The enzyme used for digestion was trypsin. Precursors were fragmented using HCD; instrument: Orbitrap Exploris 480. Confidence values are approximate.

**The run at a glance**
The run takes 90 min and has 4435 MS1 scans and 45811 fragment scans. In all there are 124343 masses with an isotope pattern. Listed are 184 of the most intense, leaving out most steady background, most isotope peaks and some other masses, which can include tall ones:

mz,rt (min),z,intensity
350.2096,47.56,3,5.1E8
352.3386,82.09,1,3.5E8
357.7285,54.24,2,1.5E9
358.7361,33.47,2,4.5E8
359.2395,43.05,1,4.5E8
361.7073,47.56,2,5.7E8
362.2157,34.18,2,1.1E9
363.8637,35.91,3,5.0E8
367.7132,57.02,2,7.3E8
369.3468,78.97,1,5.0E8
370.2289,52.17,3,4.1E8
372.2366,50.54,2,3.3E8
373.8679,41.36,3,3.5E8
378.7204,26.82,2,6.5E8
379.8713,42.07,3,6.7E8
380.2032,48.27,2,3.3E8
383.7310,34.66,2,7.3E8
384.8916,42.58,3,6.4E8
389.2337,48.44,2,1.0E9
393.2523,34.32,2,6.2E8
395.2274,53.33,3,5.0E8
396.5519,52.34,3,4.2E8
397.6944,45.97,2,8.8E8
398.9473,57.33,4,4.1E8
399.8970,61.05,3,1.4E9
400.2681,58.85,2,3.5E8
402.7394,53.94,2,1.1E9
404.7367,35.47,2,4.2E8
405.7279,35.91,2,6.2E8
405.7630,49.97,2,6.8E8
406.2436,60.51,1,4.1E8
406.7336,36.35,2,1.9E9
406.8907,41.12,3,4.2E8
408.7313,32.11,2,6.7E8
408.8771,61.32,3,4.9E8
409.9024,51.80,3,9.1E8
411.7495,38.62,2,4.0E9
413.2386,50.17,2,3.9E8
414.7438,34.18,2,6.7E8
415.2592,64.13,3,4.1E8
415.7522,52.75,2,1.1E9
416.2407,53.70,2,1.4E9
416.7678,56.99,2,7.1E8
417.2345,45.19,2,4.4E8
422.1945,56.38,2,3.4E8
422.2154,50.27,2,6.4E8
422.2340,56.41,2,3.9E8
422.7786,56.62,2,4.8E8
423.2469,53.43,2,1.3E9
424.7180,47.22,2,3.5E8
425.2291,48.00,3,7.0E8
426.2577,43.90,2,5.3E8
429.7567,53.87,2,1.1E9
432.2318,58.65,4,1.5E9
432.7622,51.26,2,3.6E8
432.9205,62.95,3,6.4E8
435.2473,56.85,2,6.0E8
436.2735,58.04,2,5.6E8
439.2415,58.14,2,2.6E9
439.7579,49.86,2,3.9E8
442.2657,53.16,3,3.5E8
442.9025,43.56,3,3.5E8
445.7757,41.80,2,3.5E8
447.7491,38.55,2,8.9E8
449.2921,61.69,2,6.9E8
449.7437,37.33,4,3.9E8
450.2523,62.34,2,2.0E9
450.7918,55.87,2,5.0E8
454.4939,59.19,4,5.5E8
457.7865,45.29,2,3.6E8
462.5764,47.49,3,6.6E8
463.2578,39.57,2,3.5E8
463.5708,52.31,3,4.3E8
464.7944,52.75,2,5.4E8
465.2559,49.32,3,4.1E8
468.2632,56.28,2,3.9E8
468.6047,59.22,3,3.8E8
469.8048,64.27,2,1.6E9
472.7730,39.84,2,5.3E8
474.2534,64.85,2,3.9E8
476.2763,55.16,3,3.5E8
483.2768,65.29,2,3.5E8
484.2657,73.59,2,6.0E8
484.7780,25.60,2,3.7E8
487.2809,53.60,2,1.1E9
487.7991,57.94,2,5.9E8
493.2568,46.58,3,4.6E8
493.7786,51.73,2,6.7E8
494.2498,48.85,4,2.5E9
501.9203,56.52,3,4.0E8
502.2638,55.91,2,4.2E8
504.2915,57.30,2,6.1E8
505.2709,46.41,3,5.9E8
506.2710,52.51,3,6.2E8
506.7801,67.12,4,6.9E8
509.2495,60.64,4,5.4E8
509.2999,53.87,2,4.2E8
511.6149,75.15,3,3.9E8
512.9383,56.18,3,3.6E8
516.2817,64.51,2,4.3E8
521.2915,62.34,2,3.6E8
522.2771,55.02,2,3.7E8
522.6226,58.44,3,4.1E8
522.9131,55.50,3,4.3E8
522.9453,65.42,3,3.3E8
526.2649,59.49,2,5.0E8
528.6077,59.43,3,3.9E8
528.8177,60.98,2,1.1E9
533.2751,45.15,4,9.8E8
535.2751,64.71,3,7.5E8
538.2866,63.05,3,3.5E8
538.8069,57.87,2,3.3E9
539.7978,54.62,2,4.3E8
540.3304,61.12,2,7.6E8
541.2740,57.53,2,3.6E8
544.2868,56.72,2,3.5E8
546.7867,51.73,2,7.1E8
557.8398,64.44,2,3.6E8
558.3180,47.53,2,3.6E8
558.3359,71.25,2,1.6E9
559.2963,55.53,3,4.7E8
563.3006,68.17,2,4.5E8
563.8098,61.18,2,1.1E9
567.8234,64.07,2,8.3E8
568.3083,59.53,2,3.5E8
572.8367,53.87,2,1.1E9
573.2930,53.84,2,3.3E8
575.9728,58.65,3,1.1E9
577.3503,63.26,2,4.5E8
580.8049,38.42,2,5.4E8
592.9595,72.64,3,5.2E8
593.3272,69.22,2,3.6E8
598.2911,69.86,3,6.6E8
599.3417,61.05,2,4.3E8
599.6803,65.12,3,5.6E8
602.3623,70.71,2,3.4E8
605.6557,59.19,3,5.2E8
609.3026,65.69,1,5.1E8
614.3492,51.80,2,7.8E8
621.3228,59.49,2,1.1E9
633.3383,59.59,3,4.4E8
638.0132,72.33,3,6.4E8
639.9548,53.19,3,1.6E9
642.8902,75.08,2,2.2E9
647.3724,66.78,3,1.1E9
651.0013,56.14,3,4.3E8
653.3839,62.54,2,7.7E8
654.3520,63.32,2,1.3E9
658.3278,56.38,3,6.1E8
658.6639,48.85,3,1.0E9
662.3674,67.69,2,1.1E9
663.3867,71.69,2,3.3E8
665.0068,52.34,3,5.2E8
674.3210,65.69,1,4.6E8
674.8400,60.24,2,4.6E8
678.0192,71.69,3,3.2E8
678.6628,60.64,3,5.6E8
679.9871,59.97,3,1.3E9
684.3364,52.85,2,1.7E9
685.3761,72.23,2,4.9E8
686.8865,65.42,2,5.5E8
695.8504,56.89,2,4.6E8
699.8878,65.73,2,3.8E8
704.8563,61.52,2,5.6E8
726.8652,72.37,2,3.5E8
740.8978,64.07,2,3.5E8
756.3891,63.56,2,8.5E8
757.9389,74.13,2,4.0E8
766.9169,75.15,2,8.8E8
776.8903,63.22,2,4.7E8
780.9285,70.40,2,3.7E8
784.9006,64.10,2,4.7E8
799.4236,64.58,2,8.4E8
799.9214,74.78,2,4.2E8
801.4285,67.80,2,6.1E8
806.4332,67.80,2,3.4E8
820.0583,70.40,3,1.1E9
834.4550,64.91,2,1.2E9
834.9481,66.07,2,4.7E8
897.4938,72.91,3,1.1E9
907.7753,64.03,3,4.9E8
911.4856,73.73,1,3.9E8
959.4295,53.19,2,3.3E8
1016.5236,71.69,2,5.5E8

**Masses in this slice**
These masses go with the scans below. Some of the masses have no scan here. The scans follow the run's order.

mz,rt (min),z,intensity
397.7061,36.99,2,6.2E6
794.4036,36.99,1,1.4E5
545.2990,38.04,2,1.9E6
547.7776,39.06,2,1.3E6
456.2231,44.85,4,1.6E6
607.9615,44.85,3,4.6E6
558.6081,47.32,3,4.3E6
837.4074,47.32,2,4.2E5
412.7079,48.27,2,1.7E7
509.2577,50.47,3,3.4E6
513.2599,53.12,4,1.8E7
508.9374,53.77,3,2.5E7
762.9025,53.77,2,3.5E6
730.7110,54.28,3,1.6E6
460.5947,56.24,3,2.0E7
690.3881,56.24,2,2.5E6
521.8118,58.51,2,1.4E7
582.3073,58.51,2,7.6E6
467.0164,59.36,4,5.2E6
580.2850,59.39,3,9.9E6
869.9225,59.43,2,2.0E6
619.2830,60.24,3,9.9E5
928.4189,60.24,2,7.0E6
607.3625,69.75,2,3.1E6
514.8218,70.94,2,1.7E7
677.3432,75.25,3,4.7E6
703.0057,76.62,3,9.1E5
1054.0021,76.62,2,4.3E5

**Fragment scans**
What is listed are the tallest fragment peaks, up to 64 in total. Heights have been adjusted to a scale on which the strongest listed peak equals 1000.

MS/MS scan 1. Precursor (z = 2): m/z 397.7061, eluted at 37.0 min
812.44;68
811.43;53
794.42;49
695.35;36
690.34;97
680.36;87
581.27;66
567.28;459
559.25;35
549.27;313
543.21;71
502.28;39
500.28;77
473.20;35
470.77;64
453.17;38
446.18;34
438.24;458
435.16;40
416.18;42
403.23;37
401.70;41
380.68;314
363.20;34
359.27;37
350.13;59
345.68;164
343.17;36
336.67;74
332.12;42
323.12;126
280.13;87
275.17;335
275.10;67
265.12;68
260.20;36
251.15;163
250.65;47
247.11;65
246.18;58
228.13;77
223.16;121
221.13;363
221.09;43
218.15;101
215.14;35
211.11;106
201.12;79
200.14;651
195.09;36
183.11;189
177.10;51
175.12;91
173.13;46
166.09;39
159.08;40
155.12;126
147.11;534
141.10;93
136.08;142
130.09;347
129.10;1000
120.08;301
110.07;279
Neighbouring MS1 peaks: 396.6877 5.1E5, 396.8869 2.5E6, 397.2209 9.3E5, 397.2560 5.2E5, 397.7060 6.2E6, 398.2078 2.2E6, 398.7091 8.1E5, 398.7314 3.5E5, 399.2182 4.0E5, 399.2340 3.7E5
Assignments: 147.11 (y1) | 218.15 (y2) | 275.17 (y3) | 438.24 (y4) | 567.28 (y5) | 680.36 (y6) | 228.13 (b2) | 129.10 (y1-H2O) | 130.09 (y1-NH3) | 201.12 (y2-NH3) | 549.27 (y5-H2O) | 211.11 (b2-NH3) | 559.25 (b5-H2O) | 200.14 (a2) | 221.09 (int YG) | 332.12 (int EYG-H2O) | 350.13 (int EYG) | 136.08 (immonium Y)
ID: NLEYGAK
Estimated probability: 99%

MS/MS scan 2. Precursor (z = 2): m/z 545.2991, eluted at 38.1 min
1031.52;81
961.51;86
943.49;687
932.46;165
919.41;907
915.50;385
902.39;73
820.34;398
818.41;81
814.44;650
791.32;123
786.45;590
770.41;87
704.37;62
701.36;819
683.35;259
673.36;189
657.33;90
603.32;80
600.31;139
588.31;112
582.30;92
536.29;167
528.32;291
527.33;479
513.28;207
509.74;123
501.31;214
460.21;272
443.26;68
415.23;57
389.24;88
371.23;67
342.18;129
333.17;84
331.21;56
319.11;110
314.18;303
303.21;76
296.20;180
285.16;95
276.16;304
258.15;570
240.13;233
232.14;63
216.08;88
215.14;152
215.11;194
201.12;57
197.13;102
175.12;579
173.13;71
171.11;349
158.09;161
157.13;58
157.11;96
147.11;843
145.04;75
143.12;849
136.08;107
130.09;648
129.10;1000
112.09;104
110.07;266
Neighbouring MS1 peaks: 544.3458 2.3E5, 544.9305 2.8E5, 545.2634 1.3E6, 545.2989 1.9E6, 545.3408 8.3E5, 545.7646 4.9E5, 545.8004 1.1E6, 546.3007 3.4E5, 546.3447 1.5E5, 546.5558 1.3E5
Assignments: 147.11 (y1) | 276.16 (y2) | 389.24 (y3) | 513.28 (b5) | 600.31 (b6) | 701.36 (b7) | 814.44 (b8) | 943.49 (b9) | 129.10 (y1-H2O) | 130.09 (y1-NH3) | 258.15 (y2-H2O) | 371.23 (y3-H2O) | 582.30 (b6-H2O) | 683.35 (b7-H2O) | 342.18 (b7-H2O²⁺) | 673.36 (a7) | 786.45 (a8) | 915.50 (a9) | 536.29 (p-H2O²⁺) | 112.09 (immonium R-NH3)
ID: RGLGESTLEK
Estimated probability: 99%

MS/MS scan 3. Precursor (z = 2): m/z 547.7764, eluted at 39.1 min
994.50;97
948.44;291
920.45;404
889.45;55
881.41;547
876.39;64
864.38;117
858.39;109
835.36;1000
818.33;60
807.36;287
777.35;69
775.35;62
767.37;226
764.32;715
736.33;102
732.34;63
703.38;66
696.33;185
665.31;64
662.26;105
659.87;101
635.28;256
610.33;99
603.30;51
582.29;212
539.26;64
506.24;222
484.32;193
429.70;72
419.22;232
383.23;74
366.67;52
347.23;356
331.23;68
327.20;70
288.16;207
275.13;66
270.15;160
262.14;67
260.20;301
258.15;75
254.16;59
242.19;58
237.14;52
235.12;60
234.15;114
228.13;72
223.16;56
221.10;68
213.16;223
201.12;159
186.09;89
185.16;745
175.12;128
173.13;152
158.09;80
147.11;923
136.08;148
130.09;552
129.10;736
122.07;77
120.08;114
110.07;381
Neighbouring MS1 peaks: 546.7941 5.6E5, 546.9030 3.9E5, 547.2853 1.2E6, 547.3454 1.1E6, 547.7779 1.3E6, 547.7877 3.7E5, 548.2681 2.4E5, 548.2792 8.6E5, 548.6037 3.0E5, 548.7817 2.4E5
Assignments: 147.11 (y1) | 260.20 (y2) | 331.23 (y3) | 506.24 (b4) | 635.28 (b5) | 764.32 (b6) | 835.36 (b7) | 948.44 (b8) | 129.10 (y1-H2O) | 130.09 (y1-NH3) | 242.19 (y2-H2O) | 818.33 (b7-NH3) | 736.33 (a6) | 807.36 (a7) | 920.45 (a8) | 539.26 (p-NH3²⁺) | 120.08 (immonium F)
ID: RFSDEEAIK
Estimated probability: 99%

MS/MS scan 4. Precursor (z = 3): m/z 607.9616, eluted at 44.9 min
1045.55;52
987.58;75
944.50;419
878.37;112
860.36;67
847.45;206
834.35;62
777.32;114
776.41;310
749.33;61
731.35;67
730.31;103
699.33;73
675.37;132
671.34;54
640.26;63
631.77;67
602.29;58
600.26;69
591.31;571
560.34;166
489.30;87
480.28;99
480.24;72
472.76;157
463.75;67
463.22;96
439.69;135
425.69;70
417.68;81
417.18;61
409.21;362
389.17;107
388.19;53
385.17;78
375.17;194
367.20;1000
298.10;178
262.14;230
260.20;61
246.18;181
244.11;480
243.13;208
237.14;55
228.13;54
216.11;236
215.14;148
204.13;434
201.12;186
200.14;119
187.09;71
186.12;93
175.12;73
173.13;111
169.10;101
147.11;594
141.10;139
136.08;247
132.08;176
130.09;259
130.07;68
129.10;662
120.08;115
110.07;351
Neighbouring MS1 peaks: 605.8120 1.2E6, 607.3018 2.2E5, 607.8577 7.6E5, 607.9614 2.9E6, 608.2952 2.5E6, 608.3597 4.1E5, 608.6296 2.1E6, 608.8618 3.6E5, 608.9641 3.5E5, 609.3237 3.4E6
Assignments: 147.11 (y1) | 246.18 (y2) | 173.13 (y3²⁺) | 489.30 (y5) | 560.34 (y6) | 675.37 (y7) | 776.41 (y8) | 847.45 (y9) | 944.50 (y10) | 472.76 (y10²⁺) | 1045.55 (y11) | 244.11 (b2) | 480.24 (b4) | 640.26 (b5) | 777.32 (b6) | 389.17 (b6²⁺) | 878.37 (b7) | 439.69 (b7²⁺) | 631.77 (b11²⁺) | 129.10 (y1-H2O) | 130.09 (y1-NH3) | 463.75 (y10-H2O²⁺) | 731.35 (y14-H2O²⁺) | 860.36 (b7-H2O) | 730.31 (b14-H2O²⁺) | 216.11 (a2) | 749.33 (a6) | 602.29 (p-NH3³⁺) | 141.10 (int PA-CO) | 169.10 (int PA) | 237.14 (int VH) | 298.10 (int HC[+57.0215]) | 385.17 (int PATD) | 110.07 (immonium H)
ID: GWVHC[+57.0215]HTPATDASGVVK
Estimated probability: 99%

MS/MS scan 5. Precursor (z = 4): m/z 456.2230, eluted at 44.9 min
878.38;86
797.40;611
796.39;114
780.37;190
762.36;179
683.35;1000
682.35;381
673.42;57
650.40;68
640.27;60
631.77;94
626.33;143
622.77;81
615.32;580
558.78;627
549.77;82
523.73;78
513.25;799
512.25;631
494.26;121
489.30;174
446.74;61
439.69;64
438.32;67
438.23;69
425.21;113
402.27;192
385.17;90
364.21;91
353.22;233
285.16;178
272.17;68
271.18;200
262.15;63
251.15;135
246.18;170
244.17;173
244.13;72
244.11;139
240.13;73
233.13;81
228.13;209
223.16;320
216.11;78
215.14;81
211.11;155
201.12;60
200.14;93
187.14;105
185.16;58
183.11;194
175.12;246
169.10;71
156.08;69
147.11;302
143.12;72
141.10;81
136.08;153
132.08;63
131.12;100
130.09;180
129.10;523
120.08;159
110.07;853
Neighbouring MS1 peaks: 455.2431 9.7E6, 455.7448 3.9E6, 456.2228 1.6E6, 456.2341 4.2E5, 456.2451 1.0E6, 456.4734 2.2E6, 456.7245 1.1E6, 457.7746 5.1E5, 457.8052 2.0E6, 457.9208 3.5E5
The same neutral mass as scan 4, at another charge and at about the same time. Recurring here: scan 4's b2, b5, b7, b7²⁺, b11²⁺, y1, y2 and y5.
Assignments: 147.11 (y1) | 246.18 (y2) | 402.27 (y4) | 489.30 (y5) | 244.11 (b2) | 640.27 (b5) | 878.38 (b7) | 439.69 (b7²⁺) | 523.73 (b9²⁺) | 631.77 (b11²⁺) | 129.10 (y1-H2O) | 130.09 (y1-NH3) | 622.77 (b11-H2O²⁺) | 216.11 (a2) | 244.13 (int SGV) | 385.17 (int PATD) | 110.07 (immonium H)
ID: GWVHC[+57.0215]HTPATDASGVVK
Estimated probability: 99%

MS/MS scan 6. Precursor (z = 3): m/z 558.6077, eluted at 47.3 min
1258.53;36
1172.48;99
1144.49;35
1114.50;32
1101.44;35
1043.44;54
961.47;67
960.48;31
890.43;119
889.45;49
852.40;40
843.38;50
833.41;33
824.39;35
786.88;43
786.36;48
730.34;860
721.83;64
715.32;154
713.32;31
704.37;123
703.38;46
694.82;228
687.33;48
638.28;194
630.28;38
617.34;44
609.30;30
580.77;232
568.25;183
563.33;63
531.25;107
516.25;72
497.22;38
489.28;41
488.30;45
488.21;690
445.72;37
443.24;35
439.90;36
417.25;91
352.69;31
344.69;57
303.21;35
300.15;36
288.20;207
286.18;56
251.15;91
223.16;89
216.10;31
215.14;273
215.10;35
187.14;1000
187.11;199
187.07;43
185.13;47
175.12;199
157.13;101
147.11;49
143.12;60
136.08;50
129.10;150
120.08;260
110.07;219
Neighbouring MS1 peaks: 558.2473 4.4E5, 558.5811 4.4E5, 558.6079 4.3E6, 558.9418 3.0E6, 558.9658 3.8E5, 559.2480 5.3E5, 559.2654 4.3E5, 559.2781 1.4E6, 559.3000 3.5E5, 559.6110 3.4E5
Assignments: 175.12 (y1) | 288.20 (y2) | 417.25 (y3) | 344.69 (y5²⁺) | 516.25 (y8²⁺) | 580.77 (y9²⁺) | 638.28 (y10²⁺) | 694.82 (y11²⁺) | 730.34 (y12²⁺) | 786.88 (y13²⁺) | 215.14 (b2) | 286.18 (b3) | 1258.53 (y10-NH3) | 721.83 (y12-NH3²⁺) | 187.14 (a2) | 157.13 (int LA-CO) | 185.13 (int LA) | 300.15 (int ALD)
ID: TLALDENNDRDEIR
Estimated probability: 99%

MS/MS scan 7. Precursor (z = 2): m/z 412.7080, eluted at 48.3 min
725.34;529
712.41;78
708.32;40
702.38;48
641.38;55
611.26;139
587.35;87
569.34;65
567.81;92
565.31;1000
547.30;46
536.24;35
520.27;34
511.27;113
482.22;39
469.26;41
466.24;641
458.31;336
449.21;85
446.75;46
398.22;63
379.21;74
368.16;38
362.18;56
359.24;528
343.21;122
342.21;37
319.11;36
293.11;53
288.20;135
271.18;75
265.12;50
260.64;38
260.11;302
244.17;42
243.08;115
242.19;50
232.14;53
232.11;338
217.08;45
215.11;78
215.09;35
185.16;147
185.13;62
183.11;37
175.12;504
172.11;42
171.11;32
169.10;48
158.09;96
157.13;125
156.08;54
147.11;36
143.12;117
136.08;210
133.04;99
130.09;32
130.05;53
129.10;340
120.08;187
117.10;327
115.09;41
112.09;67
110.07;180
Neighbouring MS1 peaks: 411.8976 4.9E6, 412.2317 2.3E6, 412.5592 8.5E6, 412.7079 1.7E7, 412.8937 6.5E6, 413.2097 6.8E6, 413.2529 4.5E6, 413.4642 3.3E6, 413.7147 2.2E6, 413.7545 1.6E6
Assignments: 175.12 (y1) | 232.14 (y2) | 379.21 (y3) | 466.24 (y4) | 565.31 (y5) | 725.34 (y6) | 260.11 (b2) | 158.09 (y1-NH3) | 215.11 (y2-NH3) | 362.18 (y3-NH3) | 449.21 (y4-NH3) | 547.30 (y5-H2O) | 708.32 (y6-NH3) | 232.11 (a2) | 112.09 (immonium R-NH3) | 120.08 (immonium F) | 133.04 (immonium C(cam))
ID: VC[+57.0215]VSFGR
Estimated probability: 99%

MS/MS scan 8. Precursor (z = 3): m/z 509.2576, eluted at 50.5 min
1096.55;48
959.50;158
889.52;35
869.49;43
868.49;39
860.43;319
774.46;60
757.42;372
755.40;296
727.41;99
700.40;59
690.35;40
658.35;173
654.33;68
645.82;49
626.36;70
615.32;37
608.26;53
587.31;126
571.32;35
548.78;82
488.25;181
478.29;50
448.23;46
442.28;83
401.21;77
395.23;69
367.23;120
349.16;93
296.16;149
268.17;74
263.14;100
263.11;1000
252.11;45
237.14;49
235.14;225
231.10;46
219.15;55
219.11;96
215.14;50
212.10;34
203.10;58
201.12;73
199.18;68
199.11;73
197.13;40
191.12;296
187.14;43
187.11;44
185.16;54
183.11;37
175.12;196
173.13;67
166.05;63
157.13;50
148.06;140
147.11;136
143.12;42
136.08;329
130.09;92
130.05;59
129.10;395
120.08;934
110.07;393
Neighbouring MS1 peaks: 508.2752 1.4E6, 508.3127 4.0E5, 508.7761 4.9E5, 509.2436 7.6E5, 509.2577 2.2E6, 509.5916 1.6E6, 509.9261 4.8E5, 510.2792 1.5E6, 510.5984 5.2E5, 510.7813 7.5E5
Assignments: 175.12 (y1) | 401.21 (y3) | 488.25 (y4) | 587.31 (y5) | 700.40 (y6) | 860.43 (y7) | 959.50 (y8) | 1096.55 (y9) | 548.78 (y9²⁺) | 654.33 (y11²⁺) | 219.11 (b2) | 645.82 (y11-NH3²⁺) | 191.12 (a2) | 349.16 (int PNH) | 448.23 (int PNHV) | 110.07 (immonium H) | 120.08 (immonium F)
ID: FAPNHVC[+57.0215]IVSPER
Estimated probability: 99%

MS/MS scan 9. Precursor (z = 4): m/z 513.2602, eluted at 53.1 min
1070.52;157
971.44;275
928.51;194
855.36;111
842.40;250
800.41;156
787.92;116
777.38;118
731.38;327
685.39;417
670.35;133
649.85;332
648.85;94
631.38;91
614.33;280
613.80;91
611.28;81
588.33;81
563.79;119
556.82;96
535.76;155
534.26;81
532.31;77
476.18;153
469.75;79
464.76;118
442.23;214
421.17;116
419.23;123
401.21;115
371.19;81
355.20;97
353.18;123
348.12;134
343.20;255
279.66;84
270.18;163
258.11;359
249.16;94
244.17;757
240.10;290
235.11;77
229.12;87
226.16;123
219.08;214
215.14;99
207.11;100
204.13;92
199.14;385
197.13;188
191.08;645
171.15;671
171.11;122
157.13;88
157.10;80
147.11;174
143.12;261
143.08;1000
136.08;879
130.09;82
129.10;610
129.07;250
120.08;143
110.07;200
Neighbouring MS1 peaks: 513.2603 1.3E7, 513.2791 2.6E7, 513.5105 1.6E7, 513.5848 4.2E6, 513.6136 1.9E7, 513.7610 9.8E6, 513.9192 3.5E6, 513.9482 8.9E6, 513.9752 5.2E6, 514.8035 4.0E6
Assignments: 147.11 (y1) | 244.17 (y2) | 588.33 (y5) | 685.39 (y6) | 343.20 (y6²⁺) | 800.41 (y7) | 928.51 (y8) | 464.76 (y8²⁺) | 556.82 (y10²⁺) | 614.33 (y11²⁺) | 649.85 (y12²⁺) | 731.38 (y13²⁺) | 787.92 (y14²⁺) | 219.08 (b2) | 348.12 (b3) | 476.18 (b4) | 129.10 (y1-H2O) | 130.09 (y1-NH3) | 226.16 (y2-H2O) | 355.20 (y3-H2O) | 191.08 (a2) | 207.11 (int YA-CO) | 235.11 (int YA) | 240.10 (int EQ-H2O) | 258.11 (int EQ) | 353.18 (int EQI-H2O) | 371.19 (int EQI) | 421.17 (int YADA) | 442.23 (int PSKE) | 534.26 (int EQIY) | 136.08 (immonium Y)
ID: SMEQIYADAIKDPSKEPK
Estimated probability: 99%
Likely co-fragmented peptide: VVIGVVEGDTHDIGK, charge 3, m/z 513.28; its peaks: 199.14 (b2) | 204.13 (y2) | 670.35 (y6) | 842.40 (y8) | 971.44 (y9) | 1070.52 (y10)

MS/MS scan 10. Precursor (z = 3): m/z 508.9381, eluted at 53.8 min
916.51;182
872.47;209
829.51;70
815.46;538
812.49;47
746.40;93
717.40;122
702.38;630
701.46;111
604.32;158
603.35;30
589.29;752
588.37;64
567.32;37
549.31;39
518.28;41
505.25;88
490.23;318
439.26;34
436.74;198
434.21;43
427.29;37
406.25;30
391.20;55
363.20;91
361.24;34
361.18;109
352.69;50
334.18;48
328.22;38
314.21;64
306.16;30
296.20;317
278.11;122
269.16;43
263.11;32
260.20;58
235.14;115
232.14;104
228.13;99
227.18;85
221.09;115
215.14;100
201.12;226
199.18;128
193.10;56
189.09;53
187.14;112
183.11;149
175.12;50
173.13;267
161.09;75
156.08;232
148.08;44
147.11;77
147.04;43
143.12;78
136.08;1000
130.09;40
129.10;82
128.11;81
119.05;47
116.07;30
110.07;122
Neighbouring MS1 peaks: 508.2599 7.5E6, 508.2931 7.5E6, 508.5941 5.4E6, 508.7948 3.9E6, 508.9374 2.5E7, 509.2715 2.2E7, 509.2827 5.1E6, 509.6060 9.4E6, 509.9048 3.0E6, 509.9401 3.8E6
Assignments: 156.08 (y1) | 269.16 (y2) | 439.26 (y4) | 567.32 (y5) | 352.69 (y6²⁺) | 872.47 (y8) | 436.74 (y8²⁺) | 221.09 (b2) | 278.11 (b3) | 391.20 (b4) | 193.10 (a2) | 363.20 (a4) | 228.13 (int GGI) | 306.16 (int PAH) | 334.18 (int GIY) | 434.21 (int PAHQ) | 505.25 (int PAHQA) | 604.32 (int PAHQAV) | 110.07 (immonium H) | 136.08 (immonium Y)
ID: YGGIYVPAHQAVIH
Estimated probability: 99%

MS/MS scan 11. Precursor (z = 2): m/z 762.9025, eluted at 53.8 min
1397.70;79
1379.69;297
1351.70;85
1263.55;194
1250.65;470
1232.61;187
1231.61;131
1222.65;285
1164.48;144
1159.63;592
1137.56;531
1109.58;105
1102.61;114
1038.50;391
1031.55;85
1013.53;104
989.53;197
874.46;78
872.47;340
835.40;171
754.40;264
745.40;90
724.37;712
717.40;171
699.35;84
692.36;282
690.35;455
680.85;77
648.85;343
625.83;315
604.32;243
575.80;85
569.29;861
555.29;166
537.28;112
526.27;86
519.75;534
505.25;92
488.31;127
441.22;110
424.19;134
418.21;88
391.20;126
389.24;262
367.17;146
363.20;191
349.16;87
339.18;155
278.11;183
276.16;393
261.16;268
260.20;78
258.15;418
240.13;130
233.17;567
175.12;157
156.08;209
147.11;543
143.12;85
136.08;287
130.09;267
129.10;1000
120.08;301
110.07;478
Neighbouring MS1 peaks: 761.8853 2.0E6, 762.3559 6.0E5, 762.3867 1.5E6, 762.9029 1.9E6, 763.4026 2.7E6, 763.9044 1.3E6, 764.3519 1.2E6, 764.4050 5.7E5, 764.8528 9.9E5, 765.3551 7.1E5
Assignments: none made
ID: not identified

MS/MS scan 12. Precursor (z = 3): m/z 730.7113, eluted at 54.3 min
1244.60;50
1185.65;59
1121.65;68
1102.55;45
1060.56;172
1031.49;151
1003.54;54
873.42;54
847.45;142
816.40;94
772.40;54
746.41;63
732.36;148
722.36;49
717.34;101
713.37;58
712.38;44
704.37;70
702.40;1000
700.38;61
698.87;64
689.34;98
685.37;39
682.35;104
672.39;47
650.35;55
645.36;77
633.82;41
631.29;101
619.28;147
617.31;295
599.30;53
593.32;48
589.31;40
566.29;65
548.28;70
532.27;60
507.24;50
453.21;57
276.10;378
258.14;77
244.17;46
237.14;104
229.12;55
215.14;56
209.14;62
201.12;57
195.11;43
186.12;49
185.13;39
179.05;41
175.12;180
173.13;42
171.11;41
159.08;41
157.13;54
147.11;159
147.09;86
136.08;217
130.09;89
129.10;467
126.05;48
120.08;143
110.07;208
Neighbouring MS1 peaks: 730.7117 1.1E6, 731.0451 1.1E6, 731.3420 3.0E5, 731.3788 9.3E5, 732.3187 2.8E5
Assignments: 147.11 (y1) | 532.27 (y4) | 645.36 (y5) | 746.41 (y6) | 847.45 (y7) | 1003.54 (y9) | 1060.56 (y10) | 717.34 (b6) | 816.40 (b7) | 873.42 (b8) | 1031.49 (b10) | 1244.60 (b13) | 129.10 (y1-H2O) | 130.09 (y1-NH3) | 258.14 (y2-NH3) | 650.35 (y13-H2O²⁺) | 507.24 (b10-H2O²⁺) | 689.34 (a6)
ID: ERASC[+57.0215]IVGTGVGGVTTLEQQK
Estimated probability: 99%

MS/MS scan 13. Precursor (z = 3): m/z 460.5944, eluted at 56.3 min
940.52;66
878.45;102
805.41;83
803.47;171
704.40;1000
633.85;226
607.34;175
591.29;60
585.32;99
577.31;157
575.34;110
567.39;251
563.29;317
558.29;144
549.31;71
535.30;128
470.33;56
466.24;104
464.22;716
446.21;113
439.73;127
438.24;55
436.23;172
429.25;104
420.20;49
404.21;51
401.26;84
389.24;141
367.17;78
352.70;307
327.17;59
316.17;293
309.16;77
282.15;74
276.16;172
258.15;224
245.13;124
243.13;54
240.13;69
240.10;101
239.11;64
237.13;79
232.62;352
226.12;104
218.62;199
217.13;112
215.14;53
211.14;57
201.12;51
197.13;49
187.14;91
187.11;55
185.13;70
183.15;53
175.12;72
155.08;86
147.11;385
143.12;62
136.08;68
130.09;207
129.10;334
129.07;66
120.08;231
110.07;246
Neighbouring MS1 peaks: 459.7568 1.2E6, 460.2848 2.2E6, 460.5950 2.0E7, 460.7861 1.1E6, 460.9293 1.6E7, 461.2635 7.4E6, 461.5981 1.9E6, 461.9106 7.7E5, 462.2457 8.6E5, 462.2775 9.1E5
Assignments: 147.11 (y1) | 276.16 (y2) | 389.24 (y3) | 607.34 (y5) | 704.40 (y6) | 352.70 (y6²⁺) | 803.47 (y7) | 940.52 (y8) | 585.32 (y11²⁺) | 633.85 (y12²⁺) | 211.14 (b2) | 577.31 (b6) | 129.10 (y1-H2O) | 130.09 (y1-NH3) | 258.15 (y2-H2O) | 183.15 (a2) | 549.31 (a6) | 129.07 (int GA) | 155.08 (int PG) | 185.13 (int AL) | 197.13 (int VP) | 215.14 (int LE-CO) | 217.13 (int PF-CO) | 226.12 (int PGA) | 237.13 (int HV) | 239.11 (int TH) | 243.13 (int LE) | 245.13 (int PF) | 316.17 (int PFA) | 327.17 (int PGAT) | 367.17 (int GATH) | 429.25 (int PFAL) | 464.22 (int PGATH) | 558.29 (int PFALE) | 563.29 (int PGATHV) | 110.07 (immonium H) | 120.08 (immonium F)
ID: IPGATHVPFALEK
Estimated probability: 99%

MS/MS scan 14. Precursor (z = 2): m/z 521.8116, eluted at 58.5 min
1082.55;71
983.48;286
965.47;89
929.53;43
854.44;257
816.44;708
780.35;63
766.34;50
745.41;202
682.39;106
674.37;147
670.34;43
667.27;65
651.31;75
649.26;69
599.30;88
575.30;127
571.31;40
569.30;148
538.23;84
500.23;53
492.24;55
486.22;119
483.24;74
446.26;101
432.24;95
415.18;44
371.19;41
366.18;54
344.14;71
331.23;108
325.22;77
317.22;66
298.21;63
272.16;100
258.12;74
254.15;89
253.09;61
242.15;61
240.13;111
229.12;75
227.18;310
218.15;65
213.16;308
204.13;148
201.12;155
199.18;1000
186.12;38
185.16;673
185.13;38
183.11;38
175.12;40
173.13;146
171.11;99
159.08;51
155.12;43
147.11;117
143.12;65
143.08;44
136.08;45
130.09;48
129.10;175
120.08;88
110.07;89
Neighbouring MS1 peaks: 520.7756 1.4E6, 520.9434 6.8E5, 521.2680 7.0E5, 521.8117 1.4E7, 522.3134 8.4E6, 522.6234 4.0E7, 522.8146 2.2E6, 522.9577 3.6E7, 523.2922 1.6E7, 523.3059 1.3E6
Assignments: 147.11 (y1) | 218.15 (y2) | 331.23 (y3) | 446.26 (y4) | 575.30 (y5) | 674.37 (y6) | 745.41 (y7) | 816.44 (y8) | 929.53 (y9) | 227.18 (b2) | 298.21 (b3) | 129.10 (y1-H2O) | 130.09 (y1-NH3) | 201.12 (y2-NH3) | 199.18 (a2) | 242.15 (int AAV) | 344.14 (int VED) | 371.19 (int AAVE) | 415.18 (int AVED)
ID: LIAAVEDLAK
Estimated probability: 99%
Likely co-fragmented peptide: IVLGTVEGDIHDIGK, charge 3, m/z 522.62; its peaks: 204.13 (y2) | 213.16 (b2) | 317.22 (y3) | 432.24 (y4) | 569.30 (y5) | 682.39 (y6) | 854.44 (y8) | 983.48 (y9) | 1082.55 (y10)

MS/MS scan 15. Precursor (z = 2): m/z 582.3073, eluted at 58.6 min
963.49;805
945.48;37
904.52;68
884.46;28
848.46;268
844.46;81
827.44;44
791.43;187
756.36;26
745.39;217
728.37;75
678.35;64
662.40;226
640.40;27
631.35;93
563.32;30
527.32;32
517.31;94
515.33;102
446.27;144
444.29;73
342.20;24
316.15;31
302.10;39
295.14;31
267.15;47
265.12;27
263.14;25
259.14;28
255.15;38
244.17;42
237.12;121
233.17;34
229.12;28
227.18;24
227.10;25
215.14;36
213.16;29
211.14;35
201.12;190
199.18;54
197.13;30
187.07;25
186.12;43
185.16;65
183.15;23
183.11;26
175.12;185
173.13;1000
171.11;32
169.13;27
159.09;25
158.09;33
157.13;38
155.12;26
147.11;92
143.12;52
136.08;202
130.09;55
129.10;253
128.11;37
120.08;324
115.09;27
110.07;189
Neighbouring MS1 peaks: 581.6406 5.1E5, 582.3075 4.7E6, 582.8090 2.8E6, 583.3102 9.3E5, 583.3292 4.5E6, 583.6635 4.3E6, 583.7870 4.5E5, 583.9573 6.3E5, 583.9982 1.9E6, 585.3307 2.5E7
Assignments: 175.12 (y1) | 444.29 (y4) | 515.33 (y5) | 662.40 (y6) | 848.46 (y8) | 963.49 (y9) | 201.12 (b2) | 316.15 (b3) | 158.09 (y1-NH3) | 945.48 (y9-H2O) | 183.11 (b2-H2O) | 173.13 (a2) | 143.12 (int GL-CO) | 171.11 (int GL) | 185.16 (int LV-CO) | 187.07 (int GE) | 213.16 (int LV) | 302.10 (int DGE) | 120.08 (immonium F)
ID: TVDGEFAGLVR
Estimated probability: 99%

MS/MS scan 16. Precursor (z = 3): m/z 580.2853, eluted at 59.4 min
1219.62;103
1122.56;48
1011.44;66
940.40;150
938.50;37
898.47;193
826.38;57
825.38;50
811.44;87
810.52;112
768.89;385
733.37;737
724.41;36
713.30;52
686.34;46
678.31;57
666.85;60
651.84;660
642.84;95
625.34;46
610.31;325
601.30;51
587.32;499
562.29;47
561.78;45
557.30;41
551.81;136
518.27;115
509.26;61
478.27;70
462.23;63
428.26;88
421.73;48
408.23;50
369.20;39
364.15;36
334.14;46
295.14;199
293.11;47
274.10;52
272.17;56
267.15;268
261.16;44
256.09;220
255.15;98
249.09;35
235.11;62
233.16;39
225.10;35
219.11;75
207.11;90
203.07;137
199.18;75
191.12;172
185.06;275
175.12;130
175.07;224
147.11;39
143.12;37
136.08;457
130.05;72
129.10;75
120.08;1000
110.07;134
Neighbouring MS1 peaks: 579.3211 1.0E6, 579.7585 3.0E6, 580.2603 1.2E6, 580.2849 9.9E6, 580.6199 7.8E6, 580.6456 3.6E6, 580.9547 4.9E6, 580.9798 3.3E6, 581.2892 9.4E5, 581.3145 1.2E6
Assignments: 175.12 (y1) | 272.17 (y2) | 428.26 (y4) | 557.30 (y5) | 686.34 (y6) | 421.73 (y7²⁺) | 478.27 (y8²⁺) | 551.81 (y9²⁺) | 587.32 (y10²⁺) | 651.84 (y11²⁺) | 733.37 (y12²⁺) | 768.89 (y13²⁺) | 203.07 (b2) | 274.10 (b3) | 255.15 (y2-NH3) | 938.50 (y8-NH3) | 642.84 (y11-H2O²⁺) | 185.06 (b2-H2O) | 256.09 (b3-H2O) | 175.07 (a2) | 191.12 (int AF-CO) | 207.11 (int AY-CO) | 219.11 (int AF) | 233.16 (int FI-CO) | 235.11 (int AY) | 261.16 (int FI) | 293.11 (int YE) | 364.15 (int AYE) | 120.08 (immonium F) | 136.08 (immonium Y)
ID: DSAYEAFIREEGVPR
Estimated probability: 99%

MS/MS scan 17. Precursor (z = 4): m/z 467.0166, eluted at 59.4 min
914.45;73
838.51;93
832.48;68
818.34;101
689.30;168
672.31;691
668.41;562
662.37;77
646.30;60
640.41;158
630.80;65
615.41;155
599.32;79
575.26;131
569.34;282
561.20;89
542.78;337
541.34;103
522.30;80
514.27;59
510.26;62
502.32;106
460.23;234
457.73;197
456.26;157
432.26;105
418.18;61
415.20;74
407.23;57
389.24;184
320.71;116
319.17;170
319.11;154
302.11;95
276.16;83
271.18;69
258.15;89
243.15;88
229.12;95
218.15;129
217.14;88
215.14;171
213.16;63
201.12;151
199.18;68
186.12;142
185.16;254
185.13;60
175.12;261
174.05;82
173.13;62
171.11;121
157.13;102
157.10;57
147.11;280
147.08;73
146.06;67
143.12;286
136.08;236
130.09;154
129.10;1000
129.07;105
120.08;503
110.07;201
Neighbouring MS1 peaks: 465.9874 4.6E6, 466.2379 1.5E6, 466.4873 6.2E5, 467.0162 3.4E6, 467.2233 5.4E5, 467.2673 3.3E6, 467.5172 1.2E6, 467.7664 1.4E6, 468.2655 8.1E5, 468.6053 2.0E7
Assignments: none made
ID: none found

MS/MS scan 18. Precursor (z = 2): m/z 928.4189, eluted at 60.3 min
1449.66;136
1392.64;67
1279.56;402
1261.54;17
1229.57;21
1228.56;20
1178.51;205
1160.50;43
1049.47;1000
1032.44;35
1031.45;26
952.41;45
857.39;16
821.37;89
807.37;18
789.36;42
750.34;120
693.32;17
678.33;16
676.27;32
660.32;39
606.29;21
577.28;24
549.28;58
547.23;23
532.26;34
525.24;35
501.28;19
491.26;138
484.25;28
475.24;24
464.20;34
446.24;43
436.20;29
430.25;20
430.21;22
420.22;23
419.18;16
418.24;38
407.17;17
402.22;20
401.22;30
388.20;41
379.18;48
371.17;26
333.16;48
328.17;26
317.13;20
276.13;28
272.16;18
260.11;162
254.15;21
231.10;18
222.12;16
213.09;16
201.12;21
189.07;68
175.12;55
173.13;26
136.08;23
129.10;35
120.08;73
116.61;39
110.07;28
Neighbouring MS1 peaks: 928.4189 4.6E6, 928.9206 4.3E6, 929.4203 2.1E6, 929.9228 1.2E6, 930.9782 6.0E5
Assignments: 175.12 (y1) | 420.22 (y4) | 491.26 (y5) | 606.29 (y6) | 693.32 (y7) | 750.34 (y8) | 821.37 (y9) | 952.41 (y10) | 1049.47 (y11) | 525.24 (y11²⁺) | 1178.51 (y12) | 1279.56 (y13) | 1392.64 (y14) | 1449.66 (y15) | 189.07 (b2) | 260.11 (b3) | 407.17 (b4) | 464.20 (b5) | 577.28 (b6) | 678.33 (b7) | 807.37 (b8) | 1031.45 (y11-H2O) | 1032.44 (y11-NH3) | 1160.50 (y12-H2O) | 1261.54 (y13-H2O) | 660.32 (b7-H2O) | 789.36 (b8-H2O) | 379.18 (a4) | 436.20 (a5) | 549.28 (a6) | 213.09 (int TE-H2O) | 231.10 (int TE) | 254.15 (int GLT-H2O) | 272.16 (int GLT) | 276.13 (int GAF) | 333.16 (int GAFG) | 120.08 (immonium F)
ID: MGAFGLTEPMAGSDASGTR
Estimated probability: 99%

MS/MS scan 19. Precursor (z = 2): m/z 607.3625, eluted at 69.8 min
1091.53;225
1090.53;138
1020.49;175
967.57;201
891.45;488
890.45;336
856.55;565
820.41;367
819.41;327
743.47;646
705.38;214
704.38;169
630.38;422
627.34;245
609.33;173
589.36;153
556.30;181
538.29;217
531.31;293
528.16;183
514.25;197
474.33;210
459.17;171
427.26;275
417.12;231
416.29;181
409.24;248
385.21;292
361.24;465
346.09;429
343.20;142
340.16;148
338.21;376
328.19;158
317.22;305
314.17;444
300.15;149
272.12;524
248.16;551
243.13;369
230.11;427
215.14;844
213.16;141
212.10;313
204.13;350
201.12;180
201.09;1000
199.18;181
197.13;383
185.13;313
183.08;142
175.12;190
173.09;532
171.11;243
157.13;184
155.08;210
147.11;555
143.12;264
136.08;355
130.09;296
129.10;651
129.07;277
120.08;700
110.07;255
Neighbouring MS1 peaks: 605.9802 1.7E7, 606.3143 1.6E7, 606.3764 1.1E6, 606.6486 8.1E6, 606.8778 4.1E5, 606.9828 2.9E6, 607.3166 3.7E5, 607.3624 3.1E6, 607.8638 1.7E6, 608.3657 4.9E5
Assignments: 147.11 (y1) | 204.13 (y2) | 317.22 (y3) | 416.29 (y4) | 531.31 (y5) | 630.38 (y6) | 743.47 (y7) | 856.55 (y8) | 129.07 (b2) | 230.11 (b3) | 129.10 (y1-H2O) | 130.09 (y1-NH3) | 967.57 (y9-NH3) | 212.10 (b3-H2O) | 340.16 (b4-H2O) | 314.17 (int VDV) | 328.19 (int LVD) | 343.20 (int TQL) | 385.21 (int DVLG)
ID: GATQLLVDVLGK
Estimated probability: 99%
Likely co-fragmented peptide: EILAEAVAEADDDILTK, charge 3, m/z 605.98; its peaks: 243.13 (b2) | 248.16 (y2) | 361.24 (y3) | 427.26 (b4) | 474.33 (y4) | 556.30 (b5) | 589.36 (y5) | 627.34 (b6) | 704.38 (y6) | 819.41 (y7) | 890.45 (y8) | 1090.53 (y10)

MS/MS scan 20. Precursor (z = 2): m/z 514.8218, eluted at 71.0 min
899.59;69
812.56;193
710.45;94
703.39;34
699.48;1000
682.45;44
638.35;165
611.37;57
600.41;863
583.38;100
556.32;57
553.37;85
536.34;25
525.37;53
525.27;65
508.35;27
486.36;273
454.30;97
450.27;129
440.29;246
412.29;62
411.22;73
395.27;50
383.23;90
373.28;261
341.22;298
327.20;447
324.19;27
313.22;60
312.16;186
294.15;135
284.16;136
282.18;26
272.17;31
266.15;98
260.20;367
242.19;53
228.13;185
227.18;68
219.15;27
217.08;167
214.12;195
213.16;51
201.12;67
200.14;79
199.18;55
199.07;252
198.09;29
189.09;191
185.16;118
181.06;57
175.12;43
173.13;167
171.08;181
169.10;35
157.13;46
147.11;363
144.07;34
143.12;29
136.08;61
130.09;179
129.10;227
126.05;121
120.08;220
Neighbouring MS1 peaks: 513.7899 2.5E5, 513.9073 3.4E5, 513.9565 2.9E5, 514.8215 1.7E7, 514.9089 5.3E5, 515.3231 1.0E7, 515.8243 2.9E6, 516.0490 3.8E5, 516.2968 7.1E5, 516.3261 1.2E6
Assignments: 147.11 (y1) | 260.20 (y2) | 373.28 (y3) | 486.36 (y4) | 600.41 (y5) | 699.48 (y6) | 812.56 (y7) | 899.59 (y8) | 217.08 (b2) | 129.10 (y1-H2O) | 130.09 (y1-NH3) | 242.19 (y2-H2O) | 583.38 (y5-NH3) | 682.45 (y6-NH3) | 199.07 (b2-H2O) | 312.16 (b3-H2O) | 411.22 (b4-H2O) | 525.27 (b5-H2O) | 638.35 (b6-H2O) | 189.09 (a2) | 173.13 (int SI-CO) | 185.16 (int IV-CO) | 199.18 (int LL-CO) | 200.14 (int NL-CO) | 201.12 (int SI) | 213.16 (int IV) | 214.12 (int VN) | 227.18 (int LL) | 228.13 (int NL) | 327.20 (int IVN) | 341.22 (int NLL) | 440.29 (int IVNL) | 454.30 (int NLLL)
ID: ESIVNLLLK
Estimated probability: 99%

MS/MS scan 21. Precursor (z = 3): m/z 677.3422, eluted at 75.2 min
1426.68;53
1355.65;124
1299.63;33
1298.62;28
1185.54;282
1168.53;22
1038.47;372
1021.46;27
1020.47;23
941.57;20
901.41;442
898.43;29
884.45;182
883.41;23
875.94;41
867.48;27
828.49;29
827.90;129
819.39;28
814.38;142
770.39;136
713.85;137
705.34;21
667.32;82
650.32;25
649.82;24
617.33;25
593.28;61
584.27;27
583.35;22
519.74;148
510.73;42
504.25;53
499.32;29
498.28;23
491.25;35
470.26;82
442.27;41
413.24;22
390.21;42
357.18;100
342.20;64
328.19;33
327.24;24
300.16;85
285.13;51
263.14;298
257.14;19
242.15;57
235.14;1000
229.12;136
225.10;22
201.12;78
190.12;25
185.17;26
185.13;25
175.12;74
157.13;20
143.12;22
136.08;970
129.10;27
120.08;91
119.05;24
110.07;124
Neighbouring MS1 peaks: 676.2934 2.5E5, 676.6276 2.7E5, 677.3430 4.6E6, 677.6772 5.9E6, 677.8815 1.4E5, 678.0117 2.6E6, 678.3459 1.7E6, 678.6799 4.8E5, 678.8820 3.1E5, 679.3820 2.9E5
Assignments: 175.12 (y1) | 390.21 (y3) | 504.25 (y4) | 667.32 (y5) | 814.38 (y6) | 901.41 (y7) | 1038.47 (y8) | 519.74 (y8²⁺) | 1185.54 (y9) | 593.28 (y9²⁺) | 1298.62 (y10) | 649.82 (y10²⁺) | 1355.65 (y11) | 1426.68 (y12) | 713.85 (y12²⁺) | 770.39 (y13²⁺) | 827.90 (y14²⁺) | 884.45 (y15²⁺) | 263.14 (b2) | 491.25 (b4) | 883.41 (y7-H2O) | 1020.47 (y8-H2O) | 1021.46 (y8-NH3) | 510.73 (y8-H2O²⁺) | 584.27 (y9-H2O²⁺) | 819.39 (y14-NH3²⁺) | 875.94 (y15-NH3²⁺) | 235.14 (a2) | 157.13 (int LA-CO) | 185.13 (int LA) | 201.12 (int LD-CO) | 225.10 (int HS) | 229.12 (int LD) | 242.15 (int LAG) | 257.14 (int FH-CO) | 285.13 (int FH) | 300.16 (int DLA) | 328.19 (int VLD) | 342.20 (int LDL) | 357.18 (int DLAG) | 413.24 (int LDLA) | 110.07 (immonium H) | 120.08 (immonium F) | 136.08 (immonium Y) | 650.32 (y10²⁺ M+1) | 1299.63 (y10 M+1)
ID: YVLDLAGLFHSFYNSQR
Estimated probability: 99%

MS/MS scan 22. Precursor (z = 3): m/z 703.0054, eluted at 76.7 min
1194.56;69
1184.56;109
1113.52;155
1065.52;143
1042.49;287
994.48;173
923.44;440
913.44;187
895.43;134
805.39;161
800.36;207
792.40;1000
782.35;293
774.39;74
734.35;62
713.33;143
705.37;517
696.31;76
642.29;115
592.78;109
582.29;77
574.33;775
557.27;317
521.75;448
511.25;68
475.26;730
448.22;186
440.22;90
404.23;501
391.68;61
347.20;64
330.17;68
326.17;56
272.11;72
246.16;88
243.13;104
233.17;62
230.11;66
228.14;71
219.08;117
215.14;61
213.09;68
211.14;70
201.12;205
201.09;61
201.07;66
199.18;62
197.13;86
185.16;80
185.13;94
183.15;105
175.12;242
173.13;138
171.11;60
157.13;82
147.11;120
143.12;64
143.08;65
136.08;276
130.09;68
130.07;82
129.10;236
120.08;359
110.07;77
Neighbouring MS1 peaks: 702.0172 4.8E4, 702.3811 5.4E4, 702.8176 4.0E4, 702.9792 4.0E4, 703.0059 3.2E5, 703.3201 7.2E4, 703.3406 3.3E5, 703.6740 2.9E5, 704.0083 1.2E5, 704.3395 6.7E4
Assignments: 175.12 (y1) | 246.16 (y2) | 347.20 (y3) | 404.23 (y4) | 475.26 (y5) | 574.33 (y6) | 705.37 (y7) | 792.40 (y8) | 923.44 (y9) | 994.48 (y10) | 1065.52 (y11) | 1194.56 (y12) | 642.29 (b6) | 713.33 (b7) | 800.36 (b8) | 913.44 (b9) | 1042.49 (b10) | 1113.52 (b11) | 1184.56 (b12) | 774.39 (y8-H2O) | 696.31 (b7-NH3) | 782.35 (b8-H2O) | 895.43 (b9-H2O) | 143.08 (int AA) | 143.12 (int VA-CO) | 171.11 (int VA) | 173.13 (int SI-CO) | 201.07 (int MS-H2O) | 201.09 (int EA) | 201.12 (int SI) | 213.09 (int PD) | 215.14 (int IE-CO) | 219.08 (int MS) | 228.14 (int LN) | 230.11 (int AAS) | 243.13 (int IE) | 326.17 (int PDL) | 330.17 (int SIE) | 440.22 (int PDLN) | 511.25 (int PDLNA) | 582.29 (int PDLNAA)
ID: MPDLNAASIEAAMSMVAGTAR
Estimated probability: 98%

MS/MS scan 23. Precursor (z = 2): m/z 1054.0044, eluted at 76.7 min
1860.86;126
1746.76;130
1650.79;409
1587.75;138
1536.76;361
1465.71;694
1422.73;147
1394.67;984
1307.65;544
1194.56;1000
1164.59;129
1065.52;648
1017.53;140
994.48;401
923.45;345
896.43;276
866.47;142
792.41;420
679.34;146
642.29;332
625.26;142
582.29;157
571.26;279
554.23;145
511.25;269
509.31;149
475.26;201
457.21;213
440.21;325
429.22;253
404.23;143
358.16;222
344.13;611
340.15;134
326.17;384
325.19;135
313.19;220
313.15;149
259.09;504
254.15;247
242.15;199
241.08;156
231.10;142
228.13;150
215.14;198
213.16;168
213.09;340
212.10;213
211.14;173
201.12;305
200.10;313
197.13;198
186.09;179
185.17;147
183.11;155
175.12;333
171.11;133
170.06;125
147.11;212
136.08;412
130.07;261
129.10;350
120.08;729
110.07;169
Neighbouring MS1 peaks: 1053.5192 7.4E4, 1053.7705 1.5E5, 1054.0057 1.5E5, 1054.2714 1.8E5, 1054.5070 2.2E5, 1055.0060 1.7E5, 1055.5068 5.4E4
Same neutral mass as scan 22, in a different charge state and at about the same time. Shared peaks include that scan's y1, y4, y5, y8, y9, y10, y11 and y12.
Assignments: 175.12 (y1) | 404.23 (y4) | 475.26 (y5) | 792.41 (y8) | 923.45 (y9) | 994.48 (y10) | 1065.52 (y11) | 1194.56 (y12) | 1307.65 (y13) | 1394.67 (y14) | 1465.71 (y15) | 1536.76 (y16) | 1650.79 (y17) | 344.13 (b3) | 457.21 (b4) | 571.26 (b5) | 642.29 (b6) | 554.23 (b5-NH3) | 625.26 (b6-NH3) | 429.22 (a4) | 171.11 (int VA) | 183.11 (int SI-H2O) | 186.09 (int NA) | 201.12 (int SI) | 213.09 (int PD) | 228.13 (int LN) | 326.17 (int PDL) | 440.21 (int PDLN) | 511.25 (int PDLNA) | 582.29 (int PDLNAA)
ID: MPDLNAASIEAAMSMVAGTAR
Estimated probability: 99%

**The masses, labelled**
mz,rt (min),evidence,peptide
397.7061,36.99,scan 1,NLEYGAK
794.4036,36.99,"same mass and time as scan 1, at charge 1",NLEYGAK
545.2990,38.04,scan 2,RGLGESTLEK
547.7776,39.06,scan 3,RFSDEEAIK
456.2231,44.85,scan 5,GWVHC[+57.0215]HTPATDASGVVK
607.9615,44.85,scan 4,GWVHC[+57.0215]HTPATDASGVVK
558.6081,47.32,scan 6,TLALDENNDRDEIR
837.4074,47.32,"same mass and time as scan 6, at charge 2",TLALDENNDRDEIR
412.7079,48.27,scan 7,VC[+57.0215]VSFGR
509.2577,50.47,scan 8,FAPNHVC[+57.0215]IVSPER
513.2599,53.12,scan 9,SMEQIYADAIKDPSKEPK
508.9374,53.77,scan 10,YGGIYVPAHQAVIH
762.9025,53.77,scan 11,not assigned
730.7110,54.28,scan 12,ERASC[+57.0215]IVGTGVGGVTTLEQQK
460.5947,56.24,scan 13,IPGATHVPFALEK
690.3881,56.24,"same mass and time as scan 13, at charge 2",IPGATHVPFALEK
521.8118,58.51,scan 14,LIAAVEDLAK
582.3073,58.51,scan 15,TVDGEFAGLVR
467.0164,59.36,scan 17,not assigned
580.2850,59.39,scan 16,DSAYEAFIREEGVPR
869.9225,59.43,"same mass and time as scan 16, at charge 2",DSAYEAFIREEGVPR
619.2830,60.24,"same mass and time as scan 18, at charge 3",MGAFGLTEPMAGSDASGTR
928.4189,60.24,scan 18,MGAFGLTEPMAGSDASGTR
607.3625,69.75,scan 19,GATQLLVDVLGK
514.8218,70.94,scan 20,ESIVNLLLK
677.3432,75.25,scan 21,YVLDLAGLFHSFYNSQR
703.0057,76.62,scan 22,MPDLNAASIEAAMSMVAGTAR
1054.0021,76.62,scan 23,MPDLNAASIEAAMSMVAGTAR